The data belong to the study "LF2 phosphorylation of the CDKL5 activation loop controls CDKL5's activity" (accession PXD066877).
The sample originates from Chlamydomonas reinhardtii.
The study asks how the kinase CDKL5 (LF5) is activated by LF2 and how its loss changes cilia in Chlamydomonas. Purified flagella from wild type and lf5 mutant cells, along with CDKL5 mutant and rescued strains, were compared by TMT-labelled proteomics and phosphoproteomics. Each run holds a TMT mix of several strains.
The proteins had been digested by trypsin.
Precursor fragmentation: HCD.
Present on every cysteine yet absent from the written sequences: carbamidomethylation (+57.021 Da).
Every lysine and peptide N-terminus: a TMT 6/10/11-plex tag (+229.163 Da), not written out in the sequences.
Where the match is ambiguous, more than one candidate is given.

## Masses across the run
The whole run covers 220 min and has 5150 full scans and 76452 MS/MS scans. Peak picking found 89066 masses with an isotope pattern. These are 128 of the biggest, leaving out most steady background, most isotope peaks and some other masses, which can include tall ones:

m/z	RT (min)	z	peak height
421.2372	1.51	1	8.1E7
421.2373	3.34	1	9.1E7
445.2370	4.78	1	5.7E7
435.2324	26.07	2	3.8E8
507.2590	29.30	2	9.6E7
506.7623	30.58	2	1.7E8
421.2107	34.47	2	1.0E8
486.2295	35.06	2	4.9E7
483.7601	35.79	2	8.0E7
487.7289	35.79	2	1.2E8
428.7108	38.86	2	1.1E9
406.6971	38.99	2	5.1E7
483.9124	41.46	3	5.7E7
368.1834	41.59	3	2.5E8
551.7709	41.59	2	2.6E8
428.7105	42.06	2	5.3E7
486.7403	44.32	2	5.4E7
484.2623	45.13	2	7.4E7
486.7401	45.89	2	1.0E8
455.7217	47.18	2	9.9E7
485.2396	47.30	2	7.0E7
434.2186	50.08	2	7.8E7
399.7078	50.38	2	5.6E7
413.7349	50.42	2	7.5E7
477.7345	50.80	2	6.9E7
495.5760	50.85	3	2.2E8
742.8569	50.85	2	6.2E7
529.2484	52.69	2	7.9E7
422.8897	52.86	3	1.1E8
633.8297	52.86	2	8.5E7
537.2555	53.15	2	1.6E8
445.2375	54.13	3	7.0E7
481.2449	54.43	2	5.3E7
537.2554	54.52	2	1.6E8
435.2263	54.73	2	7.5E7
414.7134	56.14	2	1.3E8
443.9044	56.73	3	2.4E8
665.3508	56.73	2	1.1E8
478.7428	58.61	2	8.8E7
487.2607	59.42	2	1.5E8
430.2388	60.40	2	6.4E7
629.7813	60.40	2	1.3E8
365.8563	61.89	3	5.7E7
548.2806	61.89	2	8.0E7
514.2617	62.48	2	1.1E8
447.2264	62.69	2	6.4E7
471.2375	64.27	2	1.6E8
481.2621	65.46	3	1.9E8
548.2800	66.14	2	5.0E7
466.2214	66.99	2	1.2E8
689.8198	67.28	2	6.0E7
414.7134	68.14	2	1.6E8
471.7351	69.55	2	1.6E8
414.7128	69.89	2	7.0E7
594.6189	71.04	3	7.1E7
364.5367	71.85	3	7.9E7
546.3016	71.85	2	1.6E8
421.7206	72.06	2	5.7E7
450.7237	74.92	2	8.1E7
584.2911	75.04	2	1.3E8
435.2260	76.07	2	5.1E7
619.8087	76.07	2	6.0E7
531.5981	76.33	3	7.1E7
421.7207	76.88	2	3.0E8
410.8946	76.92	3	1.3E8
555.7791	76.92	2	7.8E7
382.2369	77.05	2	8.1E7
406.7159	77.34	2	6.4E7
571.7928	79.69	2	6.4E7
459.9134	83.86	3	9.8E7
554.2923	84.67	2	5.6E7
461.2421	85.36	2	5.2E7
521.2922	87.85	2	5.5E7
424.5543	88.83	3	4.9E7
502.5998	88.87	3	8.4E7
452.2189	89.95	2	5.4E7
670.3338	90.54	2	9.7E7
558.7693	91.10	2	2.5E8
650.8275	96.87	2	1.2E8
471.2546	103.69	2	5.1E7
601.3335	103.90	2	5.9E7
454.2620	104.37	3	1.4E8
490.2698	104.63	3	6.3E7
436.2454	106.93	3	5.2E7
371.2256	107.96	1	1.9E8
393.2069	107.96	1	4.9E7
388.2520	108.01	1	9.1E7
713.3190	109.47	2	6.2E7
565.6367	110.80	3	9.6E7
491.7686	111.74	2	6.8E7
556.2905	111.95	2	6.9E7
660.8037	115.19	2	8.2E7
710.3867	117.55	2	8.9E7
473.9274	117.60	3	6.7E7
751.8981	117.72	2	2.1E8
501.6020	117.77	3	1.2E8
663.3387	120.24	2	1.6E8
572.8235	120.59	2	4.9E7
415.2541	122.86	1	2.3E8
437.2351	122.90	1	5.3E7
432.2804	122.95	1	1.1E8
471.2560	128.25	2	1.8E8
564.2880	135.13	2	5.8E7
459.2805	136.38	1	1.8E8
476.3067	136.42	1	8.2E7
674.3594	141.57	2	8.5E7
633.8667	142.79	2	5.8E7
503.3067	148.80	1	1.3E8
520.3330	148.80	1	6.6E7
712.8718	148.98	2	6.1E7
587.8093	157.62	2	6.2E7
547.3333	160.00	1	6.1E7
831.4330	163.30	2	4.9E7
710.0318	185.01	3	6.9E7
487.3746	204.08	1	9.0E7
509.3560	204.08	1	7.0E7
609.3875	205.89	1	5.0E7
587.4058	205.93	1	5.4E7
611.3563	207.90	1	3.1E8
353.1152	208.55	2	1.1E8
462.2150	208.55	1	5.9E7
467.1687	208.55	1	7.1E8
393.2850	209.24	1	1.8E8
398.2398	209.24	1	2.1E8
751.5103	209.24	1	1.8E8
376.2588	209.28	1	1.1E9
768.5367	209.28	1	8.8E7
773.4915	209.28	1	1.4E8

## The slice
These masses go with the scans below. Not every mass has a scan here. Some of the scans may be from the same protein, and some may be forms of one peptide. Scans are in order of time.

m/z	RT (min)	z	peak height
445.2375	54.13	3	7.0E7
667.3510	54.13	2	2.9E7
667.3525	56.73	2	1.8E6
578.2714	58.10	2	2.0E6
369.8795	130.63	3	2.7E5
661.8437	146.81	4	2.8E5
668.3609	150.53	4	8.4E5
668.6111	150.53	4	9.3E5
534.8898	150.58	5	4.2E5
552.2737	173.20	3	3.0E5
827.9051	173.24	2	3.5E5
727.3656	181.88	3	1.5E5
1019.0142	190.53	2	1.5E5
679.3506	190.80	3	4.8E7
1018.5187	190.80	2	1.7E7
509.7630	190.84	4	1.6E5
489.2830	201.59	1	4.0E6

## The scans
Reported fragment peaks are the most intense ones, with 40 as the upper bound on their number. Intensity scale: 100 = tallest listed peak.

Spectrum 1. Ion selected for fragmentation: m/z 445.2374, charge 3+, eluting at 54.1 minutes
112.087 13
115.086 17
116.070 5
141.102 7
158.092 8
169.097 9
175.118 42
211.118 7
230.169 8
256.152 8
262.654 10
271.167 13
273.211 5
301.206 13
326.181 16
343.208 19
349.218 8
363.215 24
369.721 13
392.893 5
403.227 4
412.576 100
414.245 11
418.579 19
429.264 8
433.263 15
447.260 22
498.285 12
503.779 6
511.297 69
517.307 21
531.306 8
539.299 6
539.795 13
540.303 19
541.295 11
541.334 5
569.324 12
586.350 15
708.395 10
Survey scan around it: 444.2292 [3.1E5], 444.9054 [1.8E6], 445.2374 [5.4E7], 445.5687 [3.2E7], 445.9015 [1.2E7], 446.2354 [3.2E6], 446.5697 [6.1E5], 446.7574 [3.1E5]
Peak annotations: 175.118 is y1; 343.208 is y3; 414.245 is y4; 511.297 is y5; 256.152 is y5^2; 369.721 is y7^2; 301.206 is b1; 429.264 is b2; 158.092 is y1-NH3; 326.181 is y3-NH3; 498.285 is b3-H3PO4; 569.324 is b4-H3PO4; 363.215 is b5-H3PO4^2; 447.260 is b7-H3PO4^2; 531.306 is b9-H3PO4^2; 273.211 is a1; 412.576 is precursor-H3PO4^3; 141.102 is PA-CO internal; 169.097 is PA internal; 112.087 is imm. R-NH3; 230.169 is whole tag
Possible sequences:
#1 AQS[Phospho]ARPAPAR | firm
From: Uncharacterized protein (CHLRE_08g375050v5, A8IZF3)

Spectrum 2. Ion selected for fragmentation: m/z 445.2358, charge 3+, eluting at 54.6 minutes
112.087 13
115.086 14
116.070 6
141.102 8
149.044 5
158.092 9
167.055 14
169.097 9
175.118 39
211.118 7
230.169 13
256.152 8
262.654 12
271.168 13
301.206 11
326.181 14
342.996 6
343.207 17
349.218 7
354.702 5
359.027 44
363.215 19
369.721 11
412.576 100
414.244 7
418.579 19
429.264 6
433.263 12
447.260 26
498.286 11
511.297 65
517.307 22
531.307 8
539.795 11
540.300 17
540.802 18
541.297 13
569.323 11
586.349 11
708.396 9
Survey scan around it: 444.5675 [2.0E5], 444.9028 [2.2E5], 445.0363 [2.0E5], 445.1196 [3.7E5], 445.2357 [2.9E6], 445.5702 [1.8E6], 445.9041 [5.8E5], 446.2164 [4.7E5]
Same precursor as scan 1. The peaks in common include that scan's b1, b2, y1, y3, y4, y5, y5^2 and y7^2.
Peak annotations: 175.118 is y1; 343.207 is y3; 414.244 is y4; 511.297 is y5; 256.152 is y5^2; 369.721 is y7^2; 301.206 is b1; 429.264 is b2; 158.092 is y1-NH3; 326.181 is y3-NH3; 498.286 is b3-H3PO4; 569.323 is b4-H3PO4; 363.215 is b5-H3PO4^2; 447.260 is b7-H3PO4^2; 531.307 is b9-H3PO4^2; 412.576 is precursor-H3PO4^3; 141.102 is PA-CO internal; 169.097 is PA internal; 112.087 is imm. R-NH3; 230.169 is whole tag
Possible sequences:
#1 AQS[Phospho]ARPAPAR | firm
From: Uncharacterized protein (CHLRE_08g375050v5, A8IZF3)

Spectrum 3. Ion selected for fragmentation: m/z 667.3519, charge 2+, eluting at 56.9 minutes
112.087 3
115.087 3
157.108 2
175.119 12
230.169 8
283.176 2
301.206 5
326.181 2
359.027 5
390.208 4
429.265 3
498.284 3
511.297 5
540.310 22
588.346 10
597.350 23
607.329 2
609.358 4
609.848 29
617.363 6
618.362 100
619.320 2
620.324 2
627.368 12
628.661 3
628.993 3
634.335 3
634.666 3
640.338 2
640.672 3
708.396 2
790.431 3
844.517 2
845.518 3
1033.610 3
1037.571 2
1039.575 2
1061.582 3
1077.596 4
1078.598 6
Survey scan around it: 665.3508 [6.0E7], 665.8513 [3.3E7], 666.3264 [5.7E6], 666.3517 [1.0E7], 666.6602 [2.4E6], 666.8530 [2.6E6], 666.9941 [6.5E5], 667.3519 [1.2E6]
The same neutral mass as scan 1, in a different charge state, but 3 min later. Recurring here: scan 1's b1, b2, y1 and y5.
Peak annotations: 175.119 is y1; 511.297 is y5; 301.206 is b1; 429.265 is b2; 157.108 is y1-H2O; 326.181 is y3-NH3; 498.284 is b3-H3PO4; 618.362 is precursor-H3PO4^2; 112.087 is imm. R-NH3; 230.169 is whole tag
Possible sequences:
#1 AQS[Phospho]ARPAPAR | firm
From: Uncharacterized protein (CHLRE_08g375050v5, A8IZF3)

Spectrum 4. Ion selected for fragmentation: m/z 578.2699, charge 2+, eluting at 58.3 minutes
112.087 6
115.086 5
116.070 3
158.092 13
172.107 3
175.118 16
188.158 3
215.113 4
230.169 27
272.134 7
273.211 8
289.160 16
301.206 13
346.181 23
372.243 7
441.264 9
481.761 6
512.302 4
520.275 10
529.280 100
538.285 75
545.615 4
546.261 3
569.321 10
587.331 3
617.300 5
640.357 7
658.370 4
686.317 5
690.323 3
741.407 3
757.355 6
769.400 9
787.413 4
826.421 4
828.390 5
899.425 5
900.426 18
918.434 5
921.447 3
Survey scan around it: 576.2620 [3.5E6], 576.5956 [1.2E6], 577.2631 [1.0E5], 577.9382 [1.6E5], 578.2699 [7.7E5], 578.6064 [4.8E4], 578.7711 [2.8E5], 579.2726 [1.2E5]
Peak annotations: 175.118 is y1; 289.160 is y3; 546.261 is y6; 617.300 is y7; 301.206 is b1; 372.243 is b2; 158.092 is y1-NH3; 215.113 is y2-NH3; 272.134 is y3-NH3; 686.317 is y8-H3PO4; 757.355 is y9-H3PO4; 441.264 is b3-H3PO4; 512.302 is b4-H3PO4; 569.321 is b5-H3PO4; 640.357 is b6-H3PO4; 769.400 is b7-H3PO4; 826.421 is b8-H3PO4; 273.211 is a1; 529.280 is precursor-H3PO4^2; 112.087 is imm. R-NH3; 230.169 is whole tag
Possible sequences:
#1 AAS[Phospho]AGAEGGR | firm
From: Uncharacterized protein (CHLRE_12g534200v5, A0A2K3D519)

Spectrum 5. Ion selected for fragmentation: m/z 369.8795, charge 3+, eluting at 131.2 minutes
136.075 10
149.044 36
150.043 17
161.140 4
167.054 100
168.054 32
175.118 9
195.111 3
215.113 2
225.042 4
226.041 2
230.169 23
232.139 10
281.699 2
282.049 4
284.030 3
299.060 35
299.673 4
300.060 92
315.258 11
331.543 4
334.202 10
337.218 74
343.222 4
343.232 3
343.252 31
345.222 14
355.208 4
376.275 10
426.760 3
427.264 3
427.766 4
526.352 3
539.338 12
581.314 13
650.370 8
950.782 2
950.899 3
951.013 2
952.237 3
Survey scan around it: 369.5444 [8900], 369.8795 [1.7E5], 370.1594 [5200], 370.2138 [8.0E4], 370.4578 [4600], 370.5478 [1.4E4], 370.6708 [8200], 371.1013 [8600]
Peak annotations: none made
Possible sequences: unknown

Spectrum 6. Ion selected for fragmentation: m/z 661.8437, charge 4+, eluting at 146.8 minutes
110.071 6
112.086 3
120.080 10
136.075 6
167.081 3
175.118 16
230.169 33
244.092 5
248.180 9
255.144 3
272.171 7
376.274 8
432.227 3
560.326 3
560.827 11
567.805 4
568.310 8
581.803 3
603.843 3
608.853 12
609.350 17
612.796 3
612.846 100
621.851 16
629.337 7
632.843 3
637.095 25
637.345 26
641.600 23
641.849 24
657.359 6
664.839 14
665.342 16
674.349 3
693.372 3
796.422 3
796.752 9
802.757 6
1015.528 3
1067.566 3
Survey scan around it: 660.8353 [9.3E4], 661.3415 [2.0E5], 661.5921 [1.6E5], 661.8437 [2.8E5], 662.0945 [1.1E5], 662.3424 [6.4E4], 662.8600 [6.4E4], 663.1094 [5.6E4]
Peak annotations: none made
Possible sequences: unknown

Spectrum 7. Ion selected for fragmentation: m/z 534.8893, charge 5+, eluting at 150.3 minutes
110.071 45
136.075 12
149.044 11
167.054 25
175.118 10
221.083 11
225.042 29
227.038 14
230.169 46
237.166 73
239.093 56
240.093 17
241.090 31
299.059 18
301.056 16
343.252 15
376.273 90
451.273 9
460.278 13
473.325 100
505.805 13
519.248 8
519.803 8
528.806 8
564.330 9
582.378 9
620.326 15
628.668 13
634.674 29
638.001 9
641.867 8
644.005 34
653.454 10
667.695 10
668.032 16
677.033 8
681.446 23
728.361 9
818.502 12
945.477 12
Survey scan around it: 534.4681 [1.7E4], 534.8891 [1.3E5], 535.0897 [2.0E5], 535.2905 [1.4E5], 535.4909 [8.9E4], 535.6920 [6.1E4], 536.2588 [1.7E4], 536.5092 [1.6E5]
Peak annotations: 376.273 is y1; 473.325 is y2; 237.166 is y2^2; 641.867 is y10^2; 343.252 is b1; 582.378 is b4-H3PO4; 681.446 is b5-H3PO4; 818.502 is b6-H3PO4; 460.278 is b7-H3PO4^2; 528.806 is b8-H3PO4^2; 564.330 is b9-H3PO4^2; 110.071 is imm. H; 136.075 is imm. Y; 230.169 is whole tag
Possible sequences:
#1 LIGS[Phospho]VHTHAYEERPGAVAPK | firm
From: Uncharacterized protein (CHLRE_08g375050v5, A8IZF3)

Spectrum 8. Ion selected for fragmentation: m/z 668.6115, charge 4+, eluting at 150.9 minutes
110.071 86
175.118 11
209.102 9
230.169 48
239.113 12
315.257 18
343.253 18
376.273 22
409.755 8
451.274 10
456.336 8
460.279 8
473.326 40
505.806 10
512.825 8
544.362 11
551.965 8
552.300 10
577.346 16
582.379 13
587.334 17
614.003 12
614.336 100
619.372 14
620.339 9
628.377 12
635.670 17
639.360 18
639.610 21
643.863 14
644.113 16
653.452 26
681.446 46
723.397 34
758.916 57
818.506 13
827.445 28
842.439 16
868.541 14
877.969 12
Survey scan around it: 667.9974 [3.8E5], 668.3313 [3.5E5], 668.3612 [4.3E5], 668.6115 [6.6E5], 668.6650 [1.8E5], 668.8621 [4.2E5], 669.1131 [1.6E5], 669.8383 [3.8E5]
Peak annotations: 376.273 is y1; 473.326 is y2; 544.362 is y3; 868.541 is y7; 512.825 is y8^2; 577.346 is y9^2; 723.397 is y11^2; 758.916 is y12^2; 827.445 is y13^2; 551.965 is y13^3; 877.969 is y14^2; 343.253 is b1; 456.336 is b2; 582.379 is b4-H3PO4; 681.446 is b5-H3PO4; 818.506 is b6-H3PO4; 409.755 is b6-H3PO4^2; 460.279 is b7-H3PO4^2; 315.257 is a1; 643.863 is precursor-H3PO4^4; 209.102 is HA internal; 239.113 is HT internal; 110.071 is imm. H; 230.169 is whole tag; 552.300 is y13^3 13C; 644.113 is precursor-H3PO4^4 13C
Possible sequences:
#1 LIGS[Phospho]VHTHAYEERPGAVAPK with an M+1 precursor | firm
From: Uncharacterized protein (CHLRE_08g375050v5, A8IZF3)

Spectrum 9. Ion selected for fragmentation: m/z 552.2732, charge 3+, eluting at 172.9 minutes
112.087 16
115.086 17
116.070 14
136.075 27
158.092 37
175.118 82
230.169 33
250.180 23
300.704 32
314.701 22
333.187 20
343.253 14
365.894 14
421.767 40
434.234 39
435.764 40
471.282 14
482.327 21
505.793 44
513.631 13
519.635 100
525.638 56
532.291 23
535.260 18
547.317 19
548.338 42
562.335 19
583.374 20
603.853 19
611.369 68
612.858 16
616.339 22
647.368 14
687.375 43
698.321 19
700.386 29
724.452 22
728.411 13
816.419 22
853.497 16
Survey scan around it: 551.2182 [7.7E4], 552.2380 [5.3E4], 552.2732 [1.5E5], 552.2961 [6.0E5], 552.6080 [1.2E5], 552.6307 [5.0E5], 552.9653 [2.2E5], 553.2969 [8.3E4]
Peak annotations: 175.118 is y1; 532.291 is b3; 158.092 is y1-NH3; 535.260 is y4-H3PO4; 698.321 is y5-H3PO4; 728.411 is b5-H2O; 112.087 is imm. R-NH3; 136.075 is imm. Y; 230.169 is whole tag
Possible sequences:
#1 NSTLTLYYS[Phospho]QR | fair
#2 NSTLT[Phospho]LYYSQR | speculative
#3 NSTLTLY[Phospho]YSQR | speculative
From: Uncharacterized protein (CHLRE_08g375050v5, A8IZF3)

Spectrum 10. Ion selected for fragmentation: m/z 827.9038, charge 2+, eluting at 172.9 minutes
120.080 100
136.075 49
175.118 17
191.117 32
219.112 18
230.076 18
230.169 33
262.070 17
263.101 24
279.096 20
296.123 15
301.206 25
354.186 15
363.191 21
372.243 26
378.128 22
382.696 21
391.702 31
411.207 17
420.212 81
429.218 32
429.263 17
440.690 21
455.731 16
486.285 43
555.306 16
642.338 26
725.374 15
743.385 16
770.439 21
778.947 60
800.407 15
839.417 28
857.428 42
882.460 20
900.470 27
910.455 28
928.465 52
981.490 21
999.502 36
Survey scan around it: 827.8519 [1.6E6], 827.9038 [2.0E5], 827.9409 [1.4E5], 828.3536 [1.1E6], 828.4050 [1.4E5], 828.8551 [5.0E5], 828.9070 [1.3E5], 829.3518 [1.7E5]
Peak annotations: 175.118 is y1; 136.075 is imm. Y; 230.169 is whole tag
Possible sequences:
#1 NS[Phospho]TLTLYYSQR | speculative
#2 NST[Phospho]LTLYYSQR | speculative
#3 NSTLT[Phospho]LYYSQR | speculative
#4 AAAELEAAQS[Phospho]TQR | speculative
From: Uncharacterized protein (CHLRE_08g375050v5, A8IZF3), if the peptide is right

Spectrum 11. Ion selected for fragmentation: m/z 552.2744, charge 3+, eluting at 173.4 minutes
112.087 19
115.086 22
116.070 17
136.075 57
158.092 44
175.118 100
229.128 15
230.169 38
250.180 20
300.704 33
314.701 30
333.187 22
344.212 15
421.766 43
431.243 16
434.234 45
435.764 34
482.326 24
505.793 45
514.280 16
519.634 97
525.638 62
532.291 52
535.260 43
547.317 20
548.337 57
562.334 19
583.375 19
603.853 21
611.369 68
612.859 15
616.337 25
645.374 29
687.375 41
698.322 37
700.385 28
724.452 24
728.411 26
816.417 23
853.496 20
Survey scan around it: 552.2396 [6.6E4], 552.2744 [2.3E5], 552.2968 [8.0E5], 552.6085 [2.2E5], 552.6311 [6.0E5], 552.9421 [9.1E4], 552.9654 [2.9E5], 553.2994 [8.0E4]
Peak annotations: 175.118 is y1; 344.212 is b1; 431.243 is b2; 532.291 is b3; 645.374 is b4; 158.092 is y1-NH3; 535.260 is y4-H3PO4; 698.322 is y5-H3PO4; 514.280 is b3-H2O; 728.411 is b5-H2O; 112.087 is imm. R-NH3; 136.075 is imm. Y; 230.169 is whole tag
Possible sequences:
#1 NSTLTLYYS[Phospho]QR | good
From: Uncharacterized protein (CHLRE_08g375050v5, A8IZF3)

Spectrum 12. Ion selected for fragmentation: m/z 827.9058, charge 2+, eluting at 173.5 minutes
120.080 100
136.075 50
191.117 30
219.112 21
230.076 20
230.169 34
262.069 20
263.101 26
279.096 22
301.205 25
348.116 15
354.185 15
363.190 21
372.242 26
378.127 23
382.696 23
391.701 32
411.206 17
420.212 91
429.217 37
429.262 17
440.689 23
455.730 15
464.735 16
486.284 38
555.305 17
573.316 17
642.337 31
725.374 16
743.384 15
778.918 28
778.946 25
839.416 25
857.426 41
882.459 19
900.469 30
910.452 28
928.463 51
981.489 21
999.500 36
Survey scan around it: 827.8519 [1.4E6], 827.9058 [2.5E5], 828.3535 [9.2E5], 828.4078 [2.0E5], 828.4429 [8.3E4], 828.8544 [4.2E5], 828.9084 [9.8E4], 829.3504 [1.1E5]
Peak annotations: 778.918 is precursor-H3PO4^2; 136.075 is imm. Y; 230.169 is whole tag
Possible sequences:
#1 NS[Phospho]TLTLYYSQR | speculative
#2 NST[Phospho]LTLYYSQR | speculative
#3 NSTLT[Phospho]LYYSQR | speculative
#4 NSTLTLYY[Phospho]SQR | speculative
From: Uncharacterized protein (CHLRE_08g375050v5, A8IZF3), if the peptide is right

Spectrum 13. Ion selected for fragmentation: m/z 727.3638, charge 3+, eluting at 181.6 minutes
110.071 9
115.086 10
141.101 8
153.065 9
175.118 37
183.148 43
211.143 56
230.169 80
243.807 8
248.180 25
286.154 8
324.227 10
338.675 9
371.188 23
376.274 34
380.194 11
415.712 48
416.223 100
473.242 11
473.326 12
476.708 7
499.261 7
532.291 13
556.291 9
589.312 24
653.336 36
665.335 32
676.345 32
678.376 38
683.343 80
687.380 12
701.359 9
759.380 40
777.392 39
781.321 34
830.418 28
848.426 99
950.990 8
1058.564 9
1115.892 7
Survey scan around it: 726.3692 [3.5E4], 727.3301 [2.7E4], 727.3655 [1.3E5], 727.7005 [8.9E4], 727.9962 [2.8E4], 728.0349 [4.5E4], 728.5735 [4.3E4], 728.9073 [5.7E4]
Peak annotations: 416.223 is y4; 781.321 is y7; 532.291 is b4; 589.312 is b5; 676.345 is b6; 777.392 is b7; 848.426 is b8; 1058.564 is b10; 499.261 is y5-H3PO4; 683.343 is y7-H3PO4; 759.380 is b7-H2O; 830.418 is b8-H2O; 183.148 is PL-CO internal; 211.143 is PL internal; 324.227 is PLL internal; 230.169 is whole tag
Possible sequences:
#1 SAGSGSTAPLLIDPST[Phospho]PRGS | fair
#2 SAGSGSTAPLLIDPS[Phospho]TPRGS | speculative
From: Calcium-transporting ATPase (CHLRE_02g145100v5, A0A2K3E3U6)

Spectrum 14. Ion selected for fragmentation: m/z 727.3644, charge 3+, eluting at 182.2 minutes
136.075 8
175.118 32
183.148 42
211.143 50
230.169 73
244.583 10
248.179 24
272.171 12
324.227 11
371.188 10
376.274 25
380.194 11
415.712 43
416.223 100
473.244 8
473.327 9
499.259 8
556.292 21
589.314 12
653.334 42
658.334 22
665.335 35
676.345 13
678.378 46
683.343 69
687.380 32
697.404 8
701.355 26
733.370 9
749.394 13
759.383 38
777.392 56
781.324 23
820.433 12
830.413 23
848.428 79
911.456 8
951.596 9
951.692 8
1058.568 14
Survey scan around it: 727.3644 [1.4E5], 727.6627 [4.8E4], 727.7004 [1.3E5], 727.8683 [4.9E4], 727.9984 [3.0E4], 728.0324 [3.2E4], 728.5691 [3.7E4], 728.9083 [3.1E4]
Peak annotations: 416.223 is y4; 781.324 is y7; 589.314 is b5; 676.345 is b6; 777.392 is b7; 848.428 is b8; 1058.568 is b10; 499.259 is y5-H3PO4; 683.343 is y7-H3PO4; 911.456 is y9-H3PO4; 658.334 is b6-H2O; 759.383 is b7-H2O; 830.413 is b8-H2O; 749.394 is a7; 820.433 is a8; 183.148 is PL-CO internal; 211.143 is PL internal; 324.227 is PLL internal; 230.169 is whole tag
Possible sequences:
#1 SAGSGSTAPLLIDPST[Phospho]PRGS | fair
#2 SAGSGSTAPLLIDPS[Phospho]TPRGS | speculative
From: Calcium-transporting ATPase (CHLRE_02g145100v5, A0A2K3E3U6)

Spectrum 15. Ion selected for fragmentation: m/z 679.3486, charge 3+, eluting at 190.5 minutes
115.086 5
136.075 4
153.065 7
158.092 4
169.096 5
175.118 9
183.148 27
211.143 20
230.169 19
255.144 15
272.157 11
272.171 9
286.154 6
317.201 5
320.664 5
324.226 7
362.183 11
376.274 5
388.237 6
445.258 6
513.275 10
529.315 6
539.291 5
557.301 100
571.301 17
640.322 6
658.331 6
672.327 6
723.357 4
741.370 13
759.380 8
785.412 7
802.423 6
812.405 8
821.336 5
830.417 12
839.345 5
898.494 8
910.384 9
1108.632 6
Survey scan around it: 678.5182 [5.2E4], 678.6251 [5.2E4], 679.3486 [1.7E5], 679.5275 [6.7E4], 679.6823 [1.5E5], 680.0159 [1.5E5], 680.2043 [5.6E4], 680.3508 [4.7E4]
Peak annotations: 175.118 is y1; 272.171 is y2; 557.301 is y5; 672.327 is y6; 785.412 is y7; 898.494 is y8; 1108.632 is y10; 317.201 is b1; 388.237 is b2; 445.258 is b3; 158.092 is y1-NH3; 255.144 is y2-NH3; 539.291 is y5-H2O; 571.301 is b5-H3PO4; 658.331 is b6-H3PO4; 759.380 is b7-H3PO4; 839.345 is b7-H2O; 830.417 is b8-H3PO4; 910.384 is b8-H2O; 169.096 is AP internal; 183.148 is PL-CO internal; 211.143 is PL internal; 324.226 is PLL internal; 230.169 is whole tag
Possible sequences:
#1 SAGS[Phospho]GSTAPLLIDPSTPR | good
From: Calcium-transporting ATPase (CHLRE_02g145100v5, A0A2K3E3U6)

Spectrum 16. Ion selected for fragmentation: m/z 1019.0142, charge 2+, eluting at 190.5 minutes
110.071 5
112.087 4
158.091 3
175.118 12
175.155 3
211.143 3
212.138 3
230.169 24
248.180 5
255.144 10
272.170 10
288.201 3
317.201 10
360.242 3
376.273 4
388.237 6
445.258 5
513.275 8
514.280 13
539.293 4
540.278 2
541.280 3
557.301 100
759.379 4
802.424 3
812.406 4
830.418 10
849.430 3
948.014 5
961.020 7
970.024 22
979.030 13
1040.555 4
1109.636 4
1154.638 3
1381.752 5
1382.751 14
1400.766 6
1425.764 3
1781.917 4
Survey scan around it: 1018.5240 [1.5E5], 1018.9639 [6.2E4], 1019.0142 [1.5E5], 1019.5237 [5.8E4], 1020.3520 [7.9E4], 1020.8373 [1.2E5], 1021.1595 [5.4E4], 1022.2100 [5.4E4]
Peak annotations: 175.118 is y1; 272.170 is y2; 557.301 is y5; 317.201 is b1; 388.237 is b2; 445.258 is b3; 158.091 is y1-NH3; 255.144 is y2-NH3; 539.293 is y5-H2O; 540.278 is y5-NH3; 514.280 is b4-H3PO4; 759.379 is b7-H3PO4; 830.418 is b8-H3PO4; 1040.555 is b10-H3PO4; 1381.752 is b13-H3PO4; 360.242 is a2; 211.143 is PL internal; 112.087 is imm. R-NH3; 230.169 is whole tag; 541.280 is y5-NH3 13C; 1382.751 is b13-H3PO4 13C
Possible sequences:
#1 SAGS[Phospho]GSTAPLLIDPSTPR with an M+1 precursor | tentative
#2 SAGSGST[Phospho]APLLIDPSTPR with an M+1 precursor | speculative
#3 SAGSGS[Phospho]TAPLLIDPSTPR with an M+1 precursor | speculative
From: Calcium-transporting ATPase (CHLRE_02g145100v5, A0A2K3E3U6)

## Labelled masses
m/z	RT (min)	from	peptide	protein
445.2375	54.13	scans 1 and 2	AQS[Phospho]ARPAPAR	Uncharacterized protein (A8IZF3)
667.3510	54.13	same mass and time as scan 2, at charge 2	AQS[Phospho]ARPAPAR	Uncharacterized protein (A8IZF3)
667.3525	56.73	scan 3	AQS[Phospho]ARPAPAR	Uncharacterized protein (A8IZF3)
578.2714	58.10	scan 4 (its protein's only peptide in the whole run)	AAS[Phospho]AGAEGGR	Uncharacterized protein (A0A2K3D519) (rests on one peptide)
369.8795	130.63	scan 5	unknown	-
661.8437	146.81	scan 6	unknown	-
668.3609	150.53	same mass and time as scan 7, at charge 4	LIGS[Phospho]VHTHAYEERPGAVAPK	Uncharacterized protein (A8IZF3)
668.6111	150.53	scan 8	LIGS[Phospho]VHTHAYEERPGAVAPK with an M+1 precursor	Uncharacterized protein (A8IZF3)
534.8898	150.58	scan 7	LIGS[Phospho]VHTHAYEERPGAVAPK	Uncharacterized protein (A8IZF3)
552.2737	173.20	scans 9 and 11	NSTLTLYYS[Phospho]QR	Uncharacterized protein (A8IZF3)
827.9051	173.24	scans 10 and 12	NS[Phospho]TLTLYYSQR (only a guess)	Uncharacterized protein (A8IZF3), if the peptide is right
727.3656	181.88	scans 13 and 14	SAGSGSTAPLLIDPST[Phospho]PRGS (site uncertain)	Calcium-transporting ATPase (A0A2K3E3U6)
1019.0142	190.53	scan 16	SAGS[Phospho]GSTAPLLIDPSTPR with an M+1 precursor (site uncertain)	Calcium-transporting ATPase (A0A2K3E3U6)
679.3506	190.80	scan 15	SAGS[Phospho]GSTAPLLIDPSTPR	Calcium-transporting ATPase (A0A2K3E3U6)
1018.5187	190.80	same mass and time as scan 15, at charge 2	SAGS[Phospho]GSTAPLLIDPSTPR	Calcium-transporting ATPase (A0A2K3E3U6)
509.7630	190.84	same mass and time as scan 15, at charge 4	SAGS[Phospho]GSTAPLLIDPSTPR	Calcium-transporting ATPase (A0A2K3E3U6)
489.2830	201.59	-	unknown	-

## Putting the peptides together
- Scans 1, 2, 3, 7, 8, 9 and 11: 3 peptides of Uncharacterized protein (CHLRE_08g375050v5, A8IZF3). These scans cover residues 9-29 and 38-57 of its 287 residues. Scans 10 and 12 may belong here too.
- Scans 13, 14, 15 and 16: 2 peptides of Calcium-transporting ATPase (CHLRE_02g145100v5, A0A2K3E3U6). These scans cover residues 1165-1184 of its 1184 residues.